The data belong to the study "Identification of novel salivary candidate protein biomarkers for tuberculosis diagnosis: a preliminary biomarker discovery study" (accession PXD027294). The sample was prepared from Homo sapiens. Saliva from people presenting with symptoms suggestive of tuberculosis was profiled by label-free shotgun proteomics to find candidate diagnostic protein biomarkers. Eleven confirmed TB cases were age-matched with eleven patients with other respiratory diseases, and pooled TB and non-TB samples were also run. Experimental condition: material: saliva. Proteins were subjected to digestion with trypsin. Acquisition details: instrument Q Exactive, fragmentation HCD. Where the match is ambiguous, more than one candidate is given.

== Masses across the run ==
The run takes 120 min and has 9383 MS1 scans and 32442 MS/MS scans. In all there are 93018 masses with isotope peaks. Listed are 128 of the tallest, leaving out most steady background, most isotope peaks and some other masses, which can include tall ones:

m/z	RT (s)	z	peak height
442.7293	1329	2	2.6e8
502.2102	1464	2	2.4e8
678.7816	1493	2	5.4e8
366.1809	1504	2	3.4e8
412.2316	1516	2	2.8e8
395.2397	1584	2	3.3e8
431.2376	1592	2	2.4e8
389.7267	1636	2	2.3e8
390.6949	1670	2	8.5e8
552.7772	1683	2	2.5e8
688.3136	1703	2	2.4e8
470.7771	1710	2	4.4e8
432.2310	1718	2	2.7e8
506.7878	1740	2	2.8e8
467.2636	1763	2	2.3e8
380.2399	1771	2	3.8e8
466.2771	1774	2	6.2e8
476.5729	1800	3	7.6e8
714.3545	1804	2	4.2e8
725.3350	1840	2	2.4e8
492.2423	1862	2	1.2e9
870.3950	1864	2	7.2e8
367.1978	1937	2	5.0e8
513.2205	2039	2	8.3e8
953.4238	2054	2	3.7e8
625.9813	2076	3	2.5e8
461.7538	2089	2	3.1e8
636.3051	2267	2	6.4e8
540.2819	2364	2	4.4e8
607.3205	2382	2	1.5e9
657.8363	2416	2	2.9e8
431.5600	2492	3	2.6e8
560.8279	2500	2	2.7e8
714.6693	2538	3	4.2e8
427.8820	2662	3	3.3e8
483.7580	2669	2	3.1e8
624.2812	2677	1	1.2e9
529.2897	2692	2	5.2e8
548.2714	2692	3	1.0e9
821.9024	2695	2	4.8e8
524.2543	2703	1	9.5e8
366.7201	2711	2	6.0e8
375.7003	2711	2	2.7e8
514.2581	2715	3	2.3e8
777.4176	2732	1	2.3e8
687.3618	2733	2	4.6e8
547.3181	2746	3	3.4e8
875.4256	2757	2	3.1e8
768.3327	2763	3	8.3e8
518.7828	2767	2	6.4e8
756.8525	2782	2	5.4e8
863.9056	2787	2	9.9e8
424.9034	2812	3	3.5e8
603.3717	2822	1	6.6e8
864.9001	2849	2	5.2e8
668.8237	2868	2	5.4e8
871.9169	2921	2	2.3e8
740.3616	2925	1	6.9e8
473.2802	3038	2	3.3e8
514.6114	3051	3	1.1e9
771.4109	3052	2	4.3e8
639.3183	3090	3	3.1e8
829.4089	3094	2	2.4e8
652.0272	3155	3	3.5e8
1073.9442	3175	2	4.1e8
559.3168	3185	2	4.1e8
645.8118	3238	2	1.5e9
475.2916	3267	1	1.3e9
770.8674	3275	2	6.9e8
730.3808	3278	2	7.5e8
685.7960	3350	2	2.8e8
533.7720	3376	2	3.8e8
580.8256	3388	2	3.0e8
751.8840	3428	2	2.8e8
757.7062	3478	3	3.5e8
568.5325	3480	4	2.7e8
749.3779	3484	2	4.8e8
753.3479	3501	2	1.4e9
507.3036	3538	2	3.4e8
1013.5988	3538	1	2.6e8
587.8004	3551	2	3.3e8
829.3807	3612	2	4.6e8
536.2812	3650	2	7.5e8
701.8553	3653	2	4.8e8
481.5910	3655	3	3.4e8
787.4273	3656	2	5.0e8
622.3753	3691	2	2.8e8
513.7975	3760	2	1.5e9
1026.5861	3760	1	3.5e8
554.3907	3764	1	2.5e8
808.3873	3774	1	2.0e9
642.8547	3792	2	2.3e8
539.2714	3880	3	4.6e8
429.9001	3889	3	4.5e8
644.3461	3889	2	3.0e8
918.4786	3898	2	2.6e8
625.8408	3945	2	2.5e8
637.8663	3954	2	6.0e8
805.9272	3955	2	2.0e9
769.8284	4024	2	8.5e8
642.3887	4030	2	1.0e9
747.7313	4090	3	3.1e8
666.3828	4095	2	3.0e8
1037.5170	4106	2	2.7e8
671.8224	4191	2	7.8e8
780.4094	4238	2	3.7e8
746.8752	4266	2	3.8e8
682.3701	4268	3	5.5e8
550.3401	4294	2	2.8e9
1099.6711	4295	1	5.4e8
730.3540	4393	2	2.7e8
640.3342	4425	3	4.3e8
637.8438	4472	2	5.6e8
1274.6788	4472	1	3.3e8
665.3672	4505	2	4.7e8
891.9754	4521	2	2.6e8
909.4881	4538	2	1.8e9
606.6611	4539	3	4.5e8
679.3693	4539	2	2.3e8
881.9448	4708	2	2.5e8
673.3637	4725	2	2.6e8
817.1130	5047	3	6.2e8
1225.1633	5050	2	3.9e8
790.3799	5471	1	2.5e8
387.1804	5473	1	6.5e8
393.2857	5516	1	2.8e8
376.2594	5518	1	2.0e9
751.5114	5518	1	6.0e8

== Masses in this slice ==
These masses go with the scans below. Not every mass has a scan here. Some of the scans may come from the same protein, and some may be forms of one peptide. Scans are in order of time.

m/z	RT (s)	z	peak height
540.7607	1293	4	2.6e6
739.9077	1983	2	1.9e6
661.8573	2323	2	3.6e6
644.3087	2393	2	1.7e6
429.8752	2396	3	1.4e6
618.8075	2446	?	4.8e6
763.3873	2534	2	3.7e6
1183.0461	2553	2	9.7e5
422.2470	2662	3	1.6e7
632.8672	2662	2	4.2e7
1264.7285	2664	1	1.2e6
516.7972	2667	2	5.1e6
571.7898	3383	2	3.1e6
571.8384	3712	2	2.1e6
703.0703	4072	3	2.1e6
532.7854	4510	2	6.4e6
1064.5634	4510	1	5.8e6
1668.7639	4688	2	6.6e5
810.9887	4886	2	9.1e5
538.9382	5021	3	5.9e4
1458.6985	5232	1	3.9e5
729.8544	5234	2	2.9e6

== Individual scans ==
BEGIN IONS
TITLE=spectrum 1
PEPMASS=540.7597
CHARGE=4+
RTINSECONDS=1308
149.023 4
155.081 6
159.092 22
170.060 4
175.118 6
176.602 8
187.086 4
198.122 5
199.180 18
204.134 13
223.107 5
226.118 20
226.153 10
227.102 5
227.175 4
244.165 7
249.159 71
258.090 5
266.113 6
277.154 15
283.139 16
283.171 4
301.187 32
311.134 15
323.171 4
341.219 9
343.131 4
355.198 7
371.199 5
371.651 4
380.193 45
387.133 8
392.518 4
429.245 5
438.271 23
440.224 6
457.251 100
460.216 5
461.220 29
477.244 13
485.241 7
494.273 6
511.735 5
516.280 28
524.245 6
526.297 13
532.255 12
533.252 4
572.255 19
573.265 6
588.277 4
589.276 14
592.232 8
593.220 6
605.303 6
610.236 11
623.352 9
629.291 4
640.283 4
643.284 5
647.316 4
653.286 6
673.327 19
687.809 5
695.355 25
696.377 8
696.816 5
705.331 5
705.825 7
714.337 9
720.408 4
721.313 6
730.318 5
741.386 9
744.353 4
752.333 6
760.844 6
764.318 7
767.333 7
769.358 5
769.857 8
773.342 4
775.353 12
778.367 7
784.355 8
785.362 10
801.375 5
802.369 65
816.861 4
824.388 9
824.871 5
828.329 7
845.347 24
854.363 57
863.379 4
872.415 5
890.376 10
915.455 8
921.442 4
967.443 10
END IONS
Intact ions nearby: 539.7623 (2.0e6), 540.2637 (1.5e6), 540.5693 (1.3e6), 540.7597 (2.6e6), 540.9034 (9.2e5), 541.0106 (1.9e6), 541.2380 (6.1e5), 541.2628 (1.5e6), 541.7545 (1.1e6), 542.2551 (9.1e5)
First choice: TVC[Carbamidomethyl]VPRTVGMPC[Carbamidomethyl]SPC[Carbamidomethyl]PQGR at M+1 (0.35)
Protein: Keratin, type I cuticular Ha2 (KRT32, Q14532) (or a close relative), a common contaminant, if the peptide is right
Ions assigned:
175.118  y1
457.251  y4
714.337  y6
801.375  y7
460.216  b4
440.224  y4-17
784.355  y7-17
695.355  b6-18
477.244  b9-17^2
785.362  y7-17 isotope

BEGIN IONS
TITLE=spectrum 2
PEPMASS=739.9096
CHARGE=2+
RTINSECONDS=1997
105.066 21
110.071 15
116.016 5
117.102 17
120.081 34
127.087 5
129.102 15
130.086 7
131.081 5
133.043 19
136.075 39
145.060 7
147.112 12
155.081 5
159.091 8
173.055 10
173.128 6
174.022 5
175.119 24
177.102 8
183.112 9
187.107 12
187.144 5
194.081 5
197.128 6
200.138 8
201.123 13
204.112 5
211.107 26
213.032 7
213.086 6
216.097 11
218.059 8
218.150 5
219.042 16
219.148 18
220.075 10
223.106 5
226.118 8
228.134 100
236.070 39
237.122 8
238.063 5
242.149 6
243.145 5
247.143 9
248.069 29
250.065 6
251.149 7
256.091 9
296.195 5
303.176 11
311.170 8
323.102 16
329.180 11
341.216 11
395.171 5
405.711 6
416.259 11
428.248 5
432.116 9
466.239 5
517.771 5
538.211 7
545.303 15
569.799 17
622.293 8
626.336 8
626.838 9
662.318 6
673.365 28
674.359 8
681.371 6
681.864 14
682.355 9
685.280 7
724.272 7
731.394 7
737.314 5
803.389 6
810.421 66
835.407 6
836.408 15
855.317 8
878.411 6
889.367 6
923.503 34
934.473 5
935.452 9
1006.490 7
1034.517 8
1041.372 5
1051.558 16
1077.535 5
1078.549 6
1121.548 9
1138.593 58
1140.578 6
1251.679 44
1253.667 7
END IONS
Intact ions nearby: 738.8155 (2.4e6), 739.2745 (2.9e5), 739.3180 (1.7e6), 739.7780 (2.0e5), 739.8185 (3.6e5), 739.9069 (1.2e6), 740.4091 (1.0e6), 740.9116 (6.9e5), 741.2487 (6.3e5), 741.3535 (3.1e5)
First choice: VQISQLHQEIQR (0.99)
Protein: Keratin, type II cytoskeletal 78 (KRT78, Q8N1N4) (or a close relative), a common contaminant
Ions assigned:
175.119  y1
303.176  y2
416.259  y3
545.303  y4
673.365  y5
810.421  y6
405.711  y6^2
923.503  y7
1051.558  y8
1138.593  y9
569.799  y9^2
1251.679  y10
626.336  y10^2
228.134  b2
341.216  b3
428.248  b4
517.771  y8-17^2
681.371  y11-18^2
681.864  y11-17^2
211.107  b2-17
200.138  a2
731.394  precursor-17^2
173.128  int. IS-28
183.112  int. IS-18
201.123  int. IS
216.097  int. SQ
242.149  int. QI
251.149  int. LH
311.170  int. QIS-18
329.180  int. QIS
466.239  int. SQLH
110.071  imm(H)
626.838  y10^2 isotope

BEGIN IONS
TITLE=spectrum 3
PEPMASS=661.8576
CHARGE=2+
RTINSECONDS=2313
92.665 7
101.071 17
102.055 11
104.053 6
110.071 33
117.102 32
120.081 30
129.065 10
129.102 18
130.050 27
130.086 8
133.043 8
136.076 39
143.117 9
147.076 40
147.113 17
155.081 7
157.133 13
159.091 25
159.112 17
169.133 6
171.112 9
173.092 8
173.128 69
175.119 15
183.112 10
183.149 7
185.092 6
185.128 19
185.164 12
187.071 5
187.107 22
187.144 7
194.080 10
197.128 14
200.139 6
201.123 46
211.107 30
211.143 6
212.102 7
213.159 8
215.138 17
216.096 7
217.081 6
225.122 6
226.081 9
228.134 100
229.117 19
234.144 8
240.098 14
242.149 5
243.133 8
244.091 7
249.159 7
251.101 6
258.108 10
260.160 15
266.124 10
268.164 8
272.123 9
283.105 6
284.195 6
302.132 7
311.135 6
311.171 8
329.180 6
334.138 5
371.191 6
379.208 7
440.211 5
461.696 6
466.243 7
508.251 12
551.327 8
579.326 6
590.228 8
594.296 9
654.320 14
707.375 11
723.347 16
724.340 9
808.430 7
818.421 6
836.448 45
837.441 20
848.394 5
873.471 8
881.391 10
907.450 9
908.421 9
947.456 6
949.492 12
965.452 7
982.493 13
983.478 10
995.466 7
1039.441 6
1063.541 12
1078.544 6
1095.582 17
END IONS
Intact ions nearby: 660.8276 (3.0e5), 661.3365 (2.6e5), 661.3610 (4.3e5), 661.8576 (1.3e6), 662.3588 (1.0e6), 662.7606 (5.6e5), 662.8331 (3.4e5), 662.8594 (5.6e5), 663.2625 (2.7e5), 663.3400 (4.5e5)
Compared with scan 2, this peptide measures about 156.10 Da lighter. The peaks in common include scan 2's b2. Moved by the same mass: scan 2's y2 to 147.076 (y1 here), y3 to 260.160 (y2 here), y6 to 654.320 (y5 here), y9 to 982.493 (y8 here), y10 to 1095.582 (y9 here).
First choice: VQISQLHQEIQ (0.99)
Protein: Keratin, type II cytoskeletal 78 (KRT78, Q8N1N4) (or a close relative), a common contaminant
Ions assigned:
147.076  y1
260.160  y2
654.320  y5
982.493  y8
1095.582  y9
228.134  b2
1063.541  b9
129.065  y1-18
130.050  y1-17
242.149  y2-18
243.133  y2-17
371.191  y3-18
1078.544  y9-17
211.107  b2-17
200.139  a2
311.171  int. QIS-18
329.180  int. QIS
379.208  int. QLH
466.243  int. SQLH
508.251  int. LHQE
101.071  imm(Q)
102.055  imm(E)
110.071  imm(H)

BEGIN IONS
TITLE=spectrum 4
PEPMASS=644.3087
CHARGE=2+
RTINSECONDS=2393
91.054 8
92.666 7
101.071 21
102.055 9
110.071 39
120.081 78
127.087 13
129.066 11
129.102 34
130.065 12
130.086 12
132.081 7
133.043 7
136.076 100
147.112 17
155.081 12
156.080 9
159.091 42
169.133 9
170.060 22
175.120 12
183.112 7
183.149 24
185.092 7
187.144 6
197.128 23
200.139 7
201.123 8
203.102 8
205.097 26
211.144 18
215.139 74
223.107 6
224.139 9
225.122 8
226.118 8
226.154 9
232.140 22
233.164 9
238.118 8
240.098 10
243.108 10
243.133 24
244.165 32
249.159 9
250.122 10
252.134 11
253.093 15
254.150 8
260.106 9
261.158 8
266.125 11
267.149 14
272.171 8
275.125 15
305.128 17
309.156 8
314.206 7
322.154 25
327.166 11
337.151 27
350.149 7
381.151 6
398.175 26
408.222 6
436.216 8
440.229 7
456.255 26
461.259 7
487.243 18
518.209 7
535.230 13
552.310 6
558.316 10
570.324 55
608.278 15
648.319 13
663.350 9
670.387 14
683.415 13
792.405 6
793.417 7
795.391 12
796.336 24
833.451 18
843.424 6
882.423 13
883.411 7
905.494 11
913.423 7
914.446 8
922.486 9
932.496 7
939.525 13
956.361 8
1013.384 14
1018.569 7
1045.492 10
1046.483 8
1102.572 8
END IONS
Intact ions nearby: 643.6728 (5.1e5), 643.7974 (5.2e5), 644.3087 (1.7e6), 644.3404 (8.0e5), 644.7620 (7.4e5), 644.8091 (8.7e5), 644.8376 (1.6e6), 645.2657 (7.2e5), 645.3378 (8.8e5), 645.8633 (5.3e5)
First choice: ELYSFLHHQN (0.90)
Protein: Uridylate-specific endoribonuclease (ENDOU, P21128)
Ions assigned:
398.175  y3
535.230  y4
648.319  y5
795.391  y6
882.423  y7
1045.492  y8
243.133  b2
243.108  y2-18
381.151  y3-17
518.209  y4-17
225.122  b2-18
102.055  a1
215.139  a2
101.071  imm(Q)
110.071  imm(H)
120.081  imm(F)
136.076  imm(Y)

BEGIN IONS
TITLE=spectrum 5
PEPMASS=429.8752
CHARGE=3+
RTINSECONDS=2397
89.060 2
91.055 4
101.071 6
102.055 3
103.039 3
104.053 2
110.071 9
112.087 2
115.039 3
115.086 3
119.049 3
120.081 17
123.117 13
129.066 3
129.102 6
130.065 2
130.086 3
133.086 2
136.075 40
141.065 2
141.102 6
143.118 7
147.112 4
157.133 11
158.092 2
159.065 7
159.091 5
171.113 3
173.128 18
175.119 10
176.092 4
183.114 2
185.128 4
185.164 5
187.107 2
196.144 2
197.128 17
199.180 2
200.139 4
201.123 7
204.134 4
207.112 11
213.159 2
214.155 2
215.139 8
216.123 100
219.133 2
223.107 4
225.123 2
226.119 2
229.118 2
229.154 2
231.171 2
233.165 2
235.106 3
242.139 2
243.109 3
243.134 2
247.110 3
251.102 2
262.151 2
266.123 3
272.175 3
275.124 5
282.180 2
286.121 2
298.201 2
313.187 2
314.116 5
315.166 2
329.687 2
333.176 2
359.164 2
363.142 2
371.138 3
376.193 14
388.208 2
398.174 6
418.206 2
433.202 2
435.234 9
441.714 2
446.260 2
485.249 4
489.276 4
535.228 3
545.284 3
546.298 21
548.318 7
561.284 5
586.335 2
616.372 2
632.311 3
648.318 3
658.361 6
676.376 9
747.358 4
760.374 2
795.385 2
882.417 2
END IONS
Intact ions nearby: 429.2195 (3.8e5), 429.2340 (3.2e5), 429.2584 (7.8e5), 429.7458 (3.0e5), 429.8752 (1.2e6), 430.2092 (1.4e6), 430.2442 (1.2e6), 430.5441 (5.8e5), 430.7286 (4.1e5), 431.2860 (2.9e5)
The same neutral mass as scan 4, in a different charge state and at about the same time. Recurring here: that scan's b2, y3, y4, y5, y6 and y7.
First choice: ELYSFLHHQN (0.80)
Protein: Uridylate-specific endoribonuclease (ENDOU, P21128), if the peptide is right
Ions assigned:
398.174  y3
535.228  y4
648.318  y5
795.385  y6
882.417  y7
441.714  y7^2
243.134  b2
243.109  y2-18
433.202  y7-17^2
225.123  b2-18
102.055  a1
215.139  a2
101.071  imm(Q)
110.071  imm(H)
120.081  imm(F)
136.075  imm(Y)

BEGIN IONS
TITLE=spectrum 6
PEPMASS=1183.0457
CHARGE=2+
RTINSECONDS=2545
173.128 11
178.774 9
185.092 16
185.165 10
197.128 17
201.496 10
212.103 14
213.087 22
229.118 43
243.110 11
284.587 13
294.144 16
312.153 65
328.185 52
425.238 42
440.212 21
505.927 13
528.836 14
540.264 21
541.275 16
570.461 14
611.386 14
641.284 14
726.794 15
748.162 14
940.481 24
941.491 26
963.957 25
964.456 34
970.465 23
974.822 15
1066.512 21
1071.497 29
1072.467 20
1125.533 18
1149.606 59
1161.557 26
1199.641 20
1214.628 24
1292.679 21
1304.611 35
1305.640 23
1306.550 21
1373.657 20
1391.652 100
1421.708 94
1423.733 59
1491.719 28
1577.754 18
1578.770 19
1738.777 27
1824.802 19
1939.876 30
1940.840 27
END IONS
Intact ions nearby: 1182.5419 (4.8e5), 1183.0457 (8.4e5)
First choice: DPVLDSC[Carbamidomethyl]SVSGSSAGSSC[Carbamidomethyl]HTILK at M+1 (0.90)
Protein: Keratin, type II cytoskeletal 78 (KRT78, Q8N1N4) (or a close relative), a common contaminant
Ions assigned:
611.386  y5
1304.611  y13
1391.652  y14
1577.754  y16
1824.802  y18
213.087  b2
312.153  b3
425.238  b4
540.264  b5
1373.657  y14-18
294.144  b3-18
185.092  a2
328.185  int. VLD
1578.770  y16 isotope

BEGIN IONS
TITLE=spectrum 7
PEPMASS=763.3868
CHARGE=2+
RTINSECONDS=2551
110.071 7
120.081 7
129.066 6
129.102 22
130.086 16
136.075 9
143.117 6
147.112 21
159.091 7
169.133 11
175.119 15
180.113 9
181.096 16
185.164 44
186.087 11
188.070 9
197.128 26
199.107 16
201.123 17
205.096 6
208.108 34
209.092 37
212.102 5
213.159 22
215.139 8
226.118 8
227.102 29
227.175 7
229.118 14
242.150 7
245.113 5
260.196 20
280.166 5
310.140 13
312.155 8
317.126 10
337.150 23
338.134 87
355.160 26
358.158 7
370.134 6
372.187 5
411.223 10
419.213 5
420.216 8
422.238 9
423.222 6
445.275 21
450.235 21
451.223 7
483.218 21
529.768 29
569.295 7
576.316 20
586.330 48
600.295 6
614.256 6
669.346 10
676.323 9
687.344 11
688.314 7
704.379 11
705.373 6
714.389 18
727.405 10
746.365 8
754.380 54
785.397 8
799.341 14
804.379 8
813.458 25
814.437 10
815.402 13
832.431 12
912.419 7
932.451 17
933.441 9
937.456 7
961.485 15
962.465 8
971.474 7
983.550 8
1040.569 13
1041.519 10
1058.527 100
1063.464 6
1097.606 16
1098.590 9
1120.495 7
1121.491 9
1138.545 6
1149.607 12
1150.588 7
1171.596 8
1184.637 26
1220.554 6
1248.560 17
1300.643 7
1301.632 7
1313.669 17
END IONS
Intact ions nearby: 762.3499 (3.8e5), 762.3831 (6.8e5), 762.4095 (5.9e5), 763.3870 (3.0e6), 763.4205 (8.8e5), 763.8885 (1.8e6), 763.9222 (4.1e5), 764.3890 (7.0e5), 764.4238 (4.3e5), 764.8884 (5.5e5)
First choice: QPELPEQQMGQLK (0.99)
Protein: Involucrin (IVL, P07476)
Ions assigned:
147.112  y1
260.196  y2
445.275  y4
576.316  y5
704.379  y6
832.431  y7
1058.527  y9
529.768  y9^2
1300.643  y11
226.118  b2
355.160  b3
129.102  y1-18
130.086  y1-17
687.344  y6-17
815.402  y7-17
208.108  b2-18
209.092  b2-17
337.150  b3-18
338.134  b3-17
450.235  b4-18
676.323  b6-18
804.379  b7-18
932.451  b8-18
1121.491  b10-17
1248.560  b11-18
754.380  precursor-18^2
186.087  int. GQ
199.107  int. PE-28
227.102  int. PE
242.150  int. QL
317.126  int. QMG
483.218  int. PEQQ
614.256  int. PEQQM

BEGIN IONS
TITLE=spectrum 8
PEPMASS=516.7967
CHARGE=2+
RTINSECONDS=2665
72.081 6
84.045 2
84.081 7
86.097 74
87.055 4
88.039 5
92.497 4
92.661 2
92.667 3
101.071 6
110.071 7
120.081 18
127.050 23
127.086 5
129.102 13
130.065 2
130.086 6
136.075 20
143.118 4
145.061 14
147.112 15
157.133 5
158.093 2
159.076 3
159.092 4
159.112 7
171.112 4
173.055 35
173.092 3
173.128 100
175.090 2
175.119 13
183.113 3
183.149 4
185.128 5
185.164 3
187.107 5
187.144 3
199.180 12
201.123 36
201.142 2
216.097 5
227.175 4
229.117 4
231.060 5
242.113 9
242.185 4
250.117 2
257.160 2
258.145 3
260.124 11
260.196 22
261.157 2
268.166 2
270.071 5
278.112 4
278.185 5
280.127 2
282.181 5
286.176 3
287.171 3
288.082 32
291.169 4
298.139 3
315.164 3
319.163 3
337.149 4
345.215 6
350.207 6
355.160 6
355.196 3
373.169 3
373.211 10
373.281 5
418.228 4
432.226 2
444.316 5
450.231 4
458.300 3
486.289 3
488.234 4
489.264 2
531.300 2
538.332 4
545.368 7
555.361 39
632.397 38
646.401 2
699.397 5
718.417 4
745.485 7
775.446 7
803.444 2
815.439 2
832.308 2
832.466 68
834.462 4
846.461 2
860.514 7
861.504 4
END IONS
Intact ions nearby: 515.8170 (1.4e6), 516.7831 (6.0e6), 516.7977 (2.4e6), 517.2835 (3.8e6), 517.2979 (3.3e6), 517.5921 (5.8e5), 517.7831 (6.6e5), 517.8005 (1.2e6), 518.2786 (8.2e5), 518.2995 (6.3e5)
First choice: SLGGYPLAVR (0.99)
Protein: Uridylate-specific endoribonuclease (ENDOU, P21128)
Ions assigned:
175.119  y1
555.361  y5
278.185  y5^2
718.417  y6
775.446  y7
832.466  y8
201.123  b2
258.145  b3
315.164  b4
158.093  y1-17
257.160  y2-17
538.332  y5-17
815.439  y8-17
183.113  b2-18
173.128  a2
287.171  a4
143.118  int. LG-28
157.133  int. LA-28
171.112  int. LG
185.128  int. LA
278.112  int. GGY
282.181  int. PLA
72.081  imm(V)
86.097  imm(L/I)
136.075  imm(Y)

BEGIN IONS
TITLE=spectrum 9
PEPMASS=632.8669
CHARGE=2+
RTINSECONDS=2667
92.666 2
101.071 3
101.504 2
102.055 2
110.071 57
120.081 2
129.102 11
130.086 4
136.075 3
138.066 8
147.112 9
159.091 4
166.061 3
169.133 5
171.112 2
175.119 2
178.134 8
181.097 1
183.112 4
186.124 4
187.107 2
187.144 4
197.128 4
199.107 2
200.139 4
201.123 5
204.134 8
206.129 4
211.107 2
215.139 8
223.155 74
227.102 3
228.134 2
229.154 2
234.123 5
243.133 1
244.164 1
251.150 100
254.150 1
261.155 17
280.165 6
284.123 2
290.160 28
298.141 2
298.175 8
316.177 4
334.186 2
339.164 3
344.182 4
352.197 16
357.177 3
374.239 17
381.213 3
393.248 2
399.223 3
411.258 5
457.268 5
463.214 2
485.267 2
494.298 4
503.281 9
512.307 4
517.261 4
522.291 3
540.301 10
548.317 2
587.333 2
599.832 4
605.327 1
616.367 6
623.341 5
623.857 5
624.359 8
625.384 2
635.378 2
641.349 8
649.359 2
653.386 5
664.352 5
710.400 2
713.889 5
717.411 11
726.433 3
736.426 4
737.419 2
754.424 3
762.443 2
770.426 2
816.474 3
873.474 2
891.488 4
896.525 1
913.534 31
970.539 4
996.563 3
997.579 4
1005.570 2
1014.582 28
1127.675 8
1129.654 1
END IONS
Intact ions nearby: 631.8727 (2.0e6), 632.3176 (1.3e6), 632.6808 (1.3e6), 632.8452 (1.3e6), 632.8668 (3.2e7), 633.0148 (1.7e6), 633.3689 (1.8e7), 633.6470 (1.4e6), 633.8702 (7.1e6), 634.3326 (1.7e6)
First choice: HLTPVTLELGGK (0.99)
Protein: Aldehyde dehydrogenase, dimeric NADP-preferring (ALDH3A1, P30838) (or a close relative)
Ions assigned:
147.112  y1
204.134  y2
261.155  y3
374.239  y4
503.281  y5
616.367  y6
717.411  y7
816.474  y8
913.534  y9
457.268  y9^2
1014.582  y10
251.150  b2
352.197  b3
548.317  b5
649.359  b6
762.443  b7
891.488  b8
129.102  y1-18
130.086  y1-17
186.124  y2-18
187.107  y2-17
485.267  y5-18
996.563  y10-18
334.186  b3-18
316.177  b6-18^2
873.474  b8-18
522.291  b10-18^2
223.155  a2
623.857  precursor-18^2
169.133  int. PV-28
171.112  int. LG
181.097  int. TP-18
183.112  int. VT-18
187.144  int. LT-28
197.128  int. PV
199.107  int. TP
201.123  int. VT
215.139  int. LT
228.134  int. LGG
243.133  int. LE
280.165  int. TPV-18
298.175  int. TPV
344.182  int. TLE
357.177  int. ELGG
399.223  int. TPVT
411.258  int. LTPV
540.301  int. PVTLE
653.386  int. PVTLEL
102.055  imm(E)
110.071  imm(H)

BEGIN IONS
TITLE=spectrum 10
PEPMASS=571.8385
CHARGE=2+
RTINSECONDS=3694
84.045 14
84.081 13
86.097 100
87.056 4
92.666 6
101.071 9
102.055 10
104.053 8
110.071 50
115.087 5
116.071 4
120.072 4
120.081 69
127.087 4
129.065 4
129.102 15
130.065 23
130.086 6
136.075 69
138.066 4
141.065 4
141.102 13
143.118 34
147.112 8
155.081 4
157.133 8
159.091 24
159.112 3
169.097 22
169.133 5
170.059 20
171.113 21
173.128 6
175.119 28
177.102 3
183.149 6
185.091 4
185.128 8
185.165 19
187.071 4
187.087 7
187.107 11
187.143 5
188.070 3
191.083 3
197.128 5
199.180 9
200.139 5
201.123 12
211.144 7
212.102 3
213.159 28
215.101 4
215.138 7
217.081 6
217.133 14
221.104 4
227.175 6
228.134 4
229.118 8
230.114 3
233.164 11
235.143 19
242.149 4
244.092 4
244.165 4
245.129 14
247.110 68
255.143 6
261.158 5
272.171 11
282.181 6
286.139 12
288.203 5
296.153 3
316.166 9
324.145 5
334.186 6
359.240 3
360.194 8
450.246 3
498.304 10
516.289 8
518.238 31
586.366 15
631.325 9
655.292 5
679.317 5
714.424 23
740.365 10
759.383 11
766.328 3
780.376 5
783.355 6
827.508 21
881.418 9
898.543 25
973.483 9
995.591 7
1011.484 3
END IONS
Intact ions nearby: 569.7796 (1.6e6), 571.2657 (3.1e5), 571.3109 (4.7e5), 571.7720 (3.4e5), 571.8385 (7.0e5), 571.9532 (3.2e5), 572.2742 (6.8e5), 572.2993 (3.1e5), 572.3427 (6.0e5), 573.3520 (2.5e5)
First choice: FPAIQNLALR (0.99)
Protein: Monocyte differentiation antigen CD14 (CD14, P08571)
Ions assigned:
175.119  y1
288.203  y2
359.240  y3
586.366  y5
714.424  y6
827.508  y7
898.543  y8
995.591  y9
498.304  y9^2
245.129  b2
316.166  b3
217.133  a2
282.181  int. PAI
84.045  imm(Q-17)
86.097  imm(L/I)
87.056  imm(N)
101.071  imm(Q)
120.081  imm(F)

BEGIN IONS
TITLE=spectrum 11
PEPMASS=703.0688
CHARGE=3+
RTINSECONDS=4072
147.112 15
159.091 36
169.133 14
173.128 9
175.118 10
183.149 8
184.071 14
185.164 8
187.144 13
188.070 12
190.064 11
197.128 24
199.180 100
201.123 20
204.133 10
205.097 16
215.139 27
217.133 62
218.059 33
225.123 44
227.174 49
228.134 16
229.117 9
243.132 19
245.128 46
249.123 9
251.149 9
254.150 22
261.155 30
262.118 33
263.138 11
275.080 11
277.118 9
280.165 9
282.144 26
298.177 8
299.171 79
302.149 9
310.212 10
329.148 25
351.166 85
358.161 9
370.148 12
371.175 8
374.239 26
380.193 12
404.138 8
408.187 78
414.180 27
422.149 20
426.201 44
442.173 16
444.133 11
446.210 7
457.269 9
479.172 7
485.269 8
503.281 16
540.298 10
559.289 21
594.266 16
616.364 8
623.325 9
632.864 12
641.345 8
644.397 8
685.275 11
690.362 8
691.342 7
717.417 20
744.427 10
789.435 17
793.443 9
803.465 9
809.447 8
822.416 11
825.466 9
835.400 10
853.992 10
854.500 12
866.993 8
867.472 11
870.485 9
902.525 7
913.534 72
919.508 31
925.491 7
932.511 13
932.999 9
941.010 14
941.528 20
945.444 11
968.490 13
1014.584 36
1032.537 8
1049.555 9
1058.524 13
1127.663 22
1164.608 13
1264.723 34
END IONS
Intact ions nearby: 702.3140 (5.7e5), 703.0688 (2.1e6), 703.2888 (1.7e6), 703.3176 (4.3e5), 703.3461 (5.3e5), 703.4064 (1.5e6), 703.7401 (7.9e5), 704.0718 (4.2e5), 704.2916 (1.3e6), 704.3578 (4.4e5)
First choice: unidentified

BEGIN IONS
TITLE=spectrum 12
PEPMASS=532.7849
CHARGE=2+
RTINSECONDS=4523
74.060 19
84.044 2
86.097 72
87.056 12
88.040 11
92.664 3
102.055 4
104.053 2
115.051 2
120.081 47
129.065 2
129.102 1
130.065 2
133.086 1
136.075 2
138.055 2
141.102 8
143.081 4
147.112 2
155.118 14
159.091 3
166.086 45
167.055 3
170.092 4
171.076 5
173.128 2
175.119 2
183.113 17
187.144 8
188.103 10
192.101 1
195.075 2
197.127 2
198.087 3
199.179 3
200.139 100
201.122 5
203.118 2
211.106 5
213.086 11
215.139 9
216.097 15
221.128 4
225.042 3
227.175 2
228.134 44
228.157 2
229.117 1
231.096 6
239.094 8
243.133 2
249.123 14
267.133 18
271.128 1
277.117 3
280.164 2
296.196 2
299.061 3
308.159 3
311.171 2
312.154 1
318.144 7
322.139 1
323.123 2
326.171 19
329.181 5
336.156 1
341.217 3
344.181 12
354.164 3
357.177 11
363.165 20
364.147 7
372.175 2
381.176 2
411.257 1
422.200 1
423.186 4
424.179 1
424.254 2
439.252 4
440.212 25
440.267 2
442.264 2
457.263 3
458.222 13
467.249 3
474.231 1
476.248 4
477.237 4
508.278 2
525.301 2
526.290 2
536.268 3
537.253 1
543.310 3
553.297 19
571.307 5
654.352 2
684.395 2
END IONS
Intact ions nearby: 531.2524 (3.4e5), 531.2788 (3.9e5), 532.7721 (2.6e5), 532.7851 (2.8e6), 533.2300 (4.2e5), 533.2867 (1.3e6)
First choice: NIETIINTF (0.99)
Protein: Protein S100-A9 (S100A9, P06702)
Ions assigned:
166.086  y1
267.133  y2
381.176  y3
228.134  b2
357.177  b3
458.222  b4
571.307  b5
684.395  b6
249.123  y2-18
363.165  y3-18
364.147  y3-17
476.248  y4-18
477.237  y4-17
211.106  b2-17
440.212  b4-18
553.297  b5-18
87.056  a1
200.139  a2
329.181  a3
543.310  a5
187.144  int. TI-28
188.103  int. NT-28
197.127  int. TI-18
198.087  int. NT-18
199.179  int. II-28
213.086  int. ET-18
215.139  int. TI
216.097  int. NT
227.175  int. II
231.096  int. ET
243.133  int. IE
326.171  int. IET-18
341.217  int. IIN
344.181  int. IET
442.264  int. TIIN
457.263  int. IETI
74.060  imm(T)
84.044  imm(E-18)
86.097  imm(L/I)
102.055  imm(E)
120.081  imm(F)

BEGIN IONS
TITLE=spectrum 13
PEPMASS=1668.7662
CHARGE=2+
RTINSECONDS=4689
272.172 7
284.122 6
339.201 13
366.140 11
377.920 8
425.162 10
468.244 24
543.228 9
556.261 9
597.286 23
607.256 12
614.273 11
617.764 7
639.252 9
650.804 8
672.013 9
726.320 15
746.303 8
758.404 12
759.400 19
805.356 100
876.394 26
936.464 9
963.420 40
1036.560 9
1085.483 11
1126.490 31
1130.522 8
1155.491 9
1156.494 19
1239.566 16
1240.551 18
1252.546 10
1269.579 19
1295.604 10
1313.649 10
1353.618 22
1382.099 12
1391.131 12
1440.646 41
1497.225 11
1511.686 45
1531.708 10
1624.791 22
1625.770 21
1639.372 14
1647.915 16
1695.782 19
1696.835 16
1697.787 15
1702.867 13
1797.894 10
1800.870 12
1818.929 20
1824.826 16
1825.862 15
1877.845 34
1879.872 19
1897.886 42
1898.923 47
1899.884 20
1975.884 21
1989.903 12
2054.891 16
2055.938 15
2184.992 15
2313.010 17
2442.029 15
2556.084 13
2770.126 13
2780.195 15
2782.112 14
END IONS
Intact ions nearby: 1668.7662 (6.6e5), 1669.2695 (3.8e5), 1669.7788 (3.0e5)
First choice: ESEPLPQLEEETEEALASNLYSAPTSC[Carbamidomethyl]QGR at M+1 (0.98)
Protein: Uridylate-specific endoribonuclease (ENDOU, P21128)
Ions assigned:
607.256  y5
805.356  y7
876.394  y8
963.420  y9
1126.490  y10
1239.566  y11
1353.618  y12
1440.646  y13
1624.791  y15
1695.782  y16
2054.891  y19
2313.010  y21
2442.029  y22
2780.195  y25
556.261  b5
1511.686  b13
1824.826  b16
1269.579  y23-17^2
1382.099  y25-17^2
425.162  b4-18
1877.845  b17-18
339.201  int. LPQ
468.244  int. PQLE
597.286  int. PQLEE
726.320  int. PQLEEE

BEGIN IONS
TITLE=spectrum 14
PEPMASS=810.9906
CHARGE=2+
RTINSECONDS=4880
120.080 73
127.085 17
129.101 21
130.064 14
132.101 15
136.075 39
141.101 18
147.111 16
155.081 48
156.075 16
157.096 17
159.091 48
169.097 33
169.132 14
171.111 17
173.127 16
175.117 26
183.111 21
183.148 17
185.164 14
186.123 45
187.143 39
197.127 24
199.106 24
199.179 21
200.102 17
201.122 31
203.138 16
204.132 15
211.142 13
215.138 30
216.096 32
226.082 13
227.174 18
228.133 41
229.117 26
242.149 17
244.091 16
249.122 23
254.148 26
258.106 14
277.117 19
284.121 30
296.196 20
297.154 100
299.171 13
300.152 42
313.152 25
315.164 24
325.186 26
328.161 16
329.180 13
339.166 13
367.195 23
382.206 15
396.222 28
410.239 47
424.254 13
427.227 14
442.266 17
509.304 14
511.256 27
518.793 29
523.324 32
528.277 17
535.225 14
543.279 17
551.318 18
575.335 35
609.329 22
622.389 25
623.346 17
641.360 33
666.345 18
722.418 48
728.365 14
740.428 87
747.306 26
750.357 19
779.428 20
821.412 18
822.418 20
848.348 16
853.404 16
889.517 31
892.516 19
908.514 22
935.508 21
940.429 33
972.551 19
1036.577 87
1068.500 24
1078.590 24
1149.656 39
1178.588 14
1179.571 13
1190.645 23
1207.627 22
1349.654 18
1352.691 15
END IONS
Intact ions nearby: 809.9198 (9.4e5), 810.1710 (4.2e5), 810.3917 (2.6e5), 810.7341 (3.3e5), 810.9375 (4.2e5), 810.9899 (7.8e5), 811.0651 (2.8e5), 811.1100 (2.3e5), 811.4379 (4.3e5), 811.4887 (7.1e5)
First choice: LTVGAAQVPAQLLVGAL (0.99)
Protein: Monocyte differentiation antigen CD14 (CD14, P08571)
Ions assigned:
132.101  y1
203.138  y2
215.138  b2
442.266  b5
641.360  b7
740.428  b8
908.514  b10
1036.577  b11
1149.656  b12
242.149  y3-18
197.127  b2-18
296.196  b3-18
424.254  b5-18
623.346  b7-18
722.418  b8-18
187.143  a2
200.102  int. GAA
228.133  int. VGA
297.154  int. PAQ
299.171  int. AQV
325.186  int. QVP
328.161  int. GAAQ
329.180  int. TVGA
396.222  int. AQVP
410.239  int. PAQL
523.324  int. PAQLL
622.389  int. PAQLLV

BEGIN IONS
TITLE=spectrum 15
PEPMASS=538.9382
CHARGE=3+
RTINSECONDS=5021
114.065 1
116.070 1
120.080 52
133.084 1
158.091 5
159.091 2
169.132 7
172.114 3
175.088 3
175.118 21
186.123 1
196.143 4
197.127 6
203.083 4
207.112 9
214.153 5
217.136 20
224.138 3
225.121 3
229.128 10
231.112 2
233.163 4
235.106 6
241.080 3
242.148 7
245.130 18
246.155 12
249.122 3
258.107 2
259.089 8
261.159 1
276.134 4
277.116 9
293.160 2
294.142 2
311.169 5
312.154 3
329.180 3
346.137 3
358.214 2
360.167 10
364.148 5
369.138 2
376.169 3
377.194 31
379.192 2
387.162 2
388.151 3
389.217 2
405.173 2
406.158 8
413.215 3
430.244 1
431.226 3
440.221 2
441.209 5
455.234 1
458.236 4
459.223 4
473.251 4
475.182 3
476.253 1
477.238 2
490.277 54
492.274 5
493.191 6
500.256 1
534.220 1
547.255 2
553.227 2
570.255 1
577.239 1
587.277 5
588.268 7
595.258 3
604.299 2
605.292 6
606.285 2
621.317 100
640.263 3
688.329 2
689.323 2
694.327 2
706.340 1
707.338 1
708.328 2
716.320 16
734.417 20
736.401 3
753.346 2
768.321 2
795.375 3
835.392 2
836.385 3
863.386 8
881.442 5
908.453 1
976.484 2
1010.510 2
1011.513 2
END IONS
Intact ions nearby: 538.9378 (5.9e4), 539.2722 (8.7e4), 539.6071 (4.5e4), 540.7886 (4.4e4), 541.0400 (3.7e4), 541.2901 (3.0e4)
First choice: QLSFEEFIMLMAR (0.99)
Protein: Protein S100-A9 (S100A9, P06702)
Ions assigned:
175.118  y1
246.155  y2
377.194  y3
490.277  y4
621.317  y5
1010.510  y8
242.148  b2
329.180  b3
476.253  b4
605.292  b5
158.091  y1-17
229.128  y2-17
360.167  y3-17
473.251  y4-17
224.138  b2-18
225.121  b2-17
311.169  b3-18
312.154  b3-17
458.236  b4-18
459.223  b4-17
587.277  b5-18
588.268  b5-17
716.320  b6-18
863.386  b7-18
214.153  a2
175.088  int. MA-28
203.083  int. MA
207.112  int. SF-28
217.136  int. IM-28
233.163  int. FI-28
235.106  int. SF
241.080  int. EE-18
245.130  int. IM
249.122  int. FE-28
259.089  int. EE
261.159  int. FI
277.116  int. FE
346.137  int. SFE-18
358.214  int. IML
364.148  int. SFE
376.169  int. MLM
388.151  int. FEE-18
406.158  int. FEE
493.191  int. SFEE
553.227  int. FEEF
120.080  imm(F)

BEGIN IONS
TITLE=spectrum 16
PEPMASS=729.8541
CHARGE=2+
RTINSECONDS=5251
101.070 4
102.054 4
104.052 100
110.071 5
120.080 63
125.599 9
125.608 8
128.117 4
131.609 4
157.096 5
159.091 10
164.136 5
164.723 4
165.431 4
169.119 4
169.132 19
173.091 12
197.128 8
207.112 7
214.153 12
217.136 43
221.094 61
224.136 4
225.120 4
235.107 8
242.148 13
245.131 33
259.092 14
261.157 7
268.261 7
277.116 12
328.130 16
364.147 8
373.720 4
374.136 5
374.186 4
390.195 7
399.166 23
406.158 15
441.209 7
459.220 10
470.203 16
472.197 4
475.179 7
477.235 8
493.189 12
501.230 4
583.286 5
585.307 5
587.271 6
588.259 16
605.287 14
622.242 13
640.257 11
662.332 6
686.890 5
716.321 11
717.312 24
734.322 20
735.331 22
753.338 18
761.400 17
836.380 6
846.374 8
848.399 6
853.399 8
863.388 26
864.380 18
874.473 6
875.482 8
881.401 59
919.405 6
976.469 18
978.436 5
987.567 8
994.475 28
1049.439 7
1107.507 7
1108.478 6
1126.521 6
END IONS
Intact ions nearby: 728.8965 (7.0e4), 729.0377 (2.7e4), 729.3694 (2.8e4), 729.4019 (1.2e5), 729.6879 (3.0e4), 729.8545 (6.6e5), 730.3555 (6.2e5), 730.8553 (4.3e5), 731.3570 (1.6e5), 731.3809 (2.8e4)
Compared with scan 15, the neutral mass is about 156.10 Da lighter. Shared peaks include that scan's b2 and b5. Shifted by that mass: that scan's y3 to 221.094 (y2 here).
First choice: QLSFEEFIMLMA (0.99)
Protein: Protein S100-A9 (S100A9, P06702)
Ions assigned:
221.094  y2
242.148  b2
605.287  b5
734.322  b6
881.401  b7
994.475  b8
224.136  b2-18
225.120  b2-17
459.220  b4-17
587.271  b5-18
588.259  b5-17
716.321  b6-18
717.312  b6-17
863.388  b7-18
864.380  b7-17
976.469  b8-18
1107.507  b9-18
1108.478  b9-17
101.070  a1
214.153  a2
853.399  a7
207.112  int. SF-28
217.136  int. IM-28
235.107  int. SF
245.131  int. IM
259.092  int. EE
261.157  int. FI
277.116  int. FE
364.147  int. SFE
406.158  int. FEE
493.189  int. SFEE
102.054  imm(E)
104.052  imm(M)
120.080  imm(F)

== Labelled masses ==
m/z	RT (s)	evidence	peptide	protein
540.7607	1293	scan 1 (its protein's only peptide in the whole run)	TVC[Carbamidomethyl]VPRTVGMPC[Carbamidomethyl]SPC[Carbamidomethyl]PQGR at M+1 (only a guess)	KRT32 (or a close relative), a contaminant, if the peptide is right (rests on one peptide)
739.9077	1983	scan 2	VQISQLHQEIQR	KRT78 (or a close relative), a contaminant
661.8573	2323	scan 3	VQISQLHQEIQ	KRT78 (or a close relative), a contaminant
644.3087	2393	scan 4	ELYSFLHHQN	ENDOU
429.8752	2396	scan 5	ELYSFLHHQN (uncertain)	ENDOU, if the peptide is right
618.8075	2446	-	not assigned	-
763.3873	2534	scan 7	QPELPEQQMGQLK	IVL
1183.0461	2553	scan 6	DPVLDSC[Carbamidomethyl]SVSGSSAGSSC[Carbamidomethyl]HTILK at M+1	KRT78 (or a close relative), a contaminant
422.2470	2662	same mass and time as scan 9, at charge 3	HLTPVTLELGGK	ALDH3A1 (or a close relative)
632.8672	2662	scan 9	HLTPVTLELGGK	ALDH3A1 (or a close relative)
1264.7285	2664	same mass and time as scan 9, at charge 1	HLTPVTLELGGK	ALDH3A1 (or a close relative)
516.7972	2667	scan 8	SLGGYPLAVR	ENDOU
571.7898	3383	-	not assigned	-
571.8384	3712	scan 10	FPAIQNLALR	CD14
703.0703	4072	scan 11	not assigned	-
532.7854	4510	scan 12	NIETIINTF	S100A9
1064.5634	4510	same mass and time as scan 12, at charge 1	NIETIINTF	S100A9
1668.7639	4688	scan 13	ESEPLPQLEEETEEALASNLYSAPTSC[Carbamidomethyl]QGR at M+1	ENDOU
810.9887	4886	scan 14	LTVGAAQVPAQLLVGAL	CD14
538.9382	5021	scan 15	QLSFEEFIMLMAR	S100A9
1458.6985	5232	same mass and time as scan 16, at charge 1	QLSFEEFIMLMA	S100A9
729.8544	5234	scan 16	QLSFEEFIMLMA	S100A9

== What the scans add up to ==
- Scans 2, 3 and 6: 3 peptides of Keratin, type II cytoskeletal 78 (KRT78, Q8N1N4), a common contaminant. These scans cover residues 327-338 and 485-507 of its 520 residues.
- Scans 4, 8 and 13: 3 peptides of Uridylate-specific endoribonuclease (ENDOU, P21128). These scans cover residues 64-93, 242-251 and 376-385 of its 410 residues. Scan 5 may belong here too.
- Scans 10 and 14: 2 peptides of Monocyte differentiation antigen CD14 (CD14, P08571). These scans cover residues 94-110 and 221-230 of its 375 residues.
- Scans 12, 15 and 16: 3 peptides of Protein S100-A9 (S100A9, P06702). These scans cover residues 11-19 and 73-85 of its 114 residues.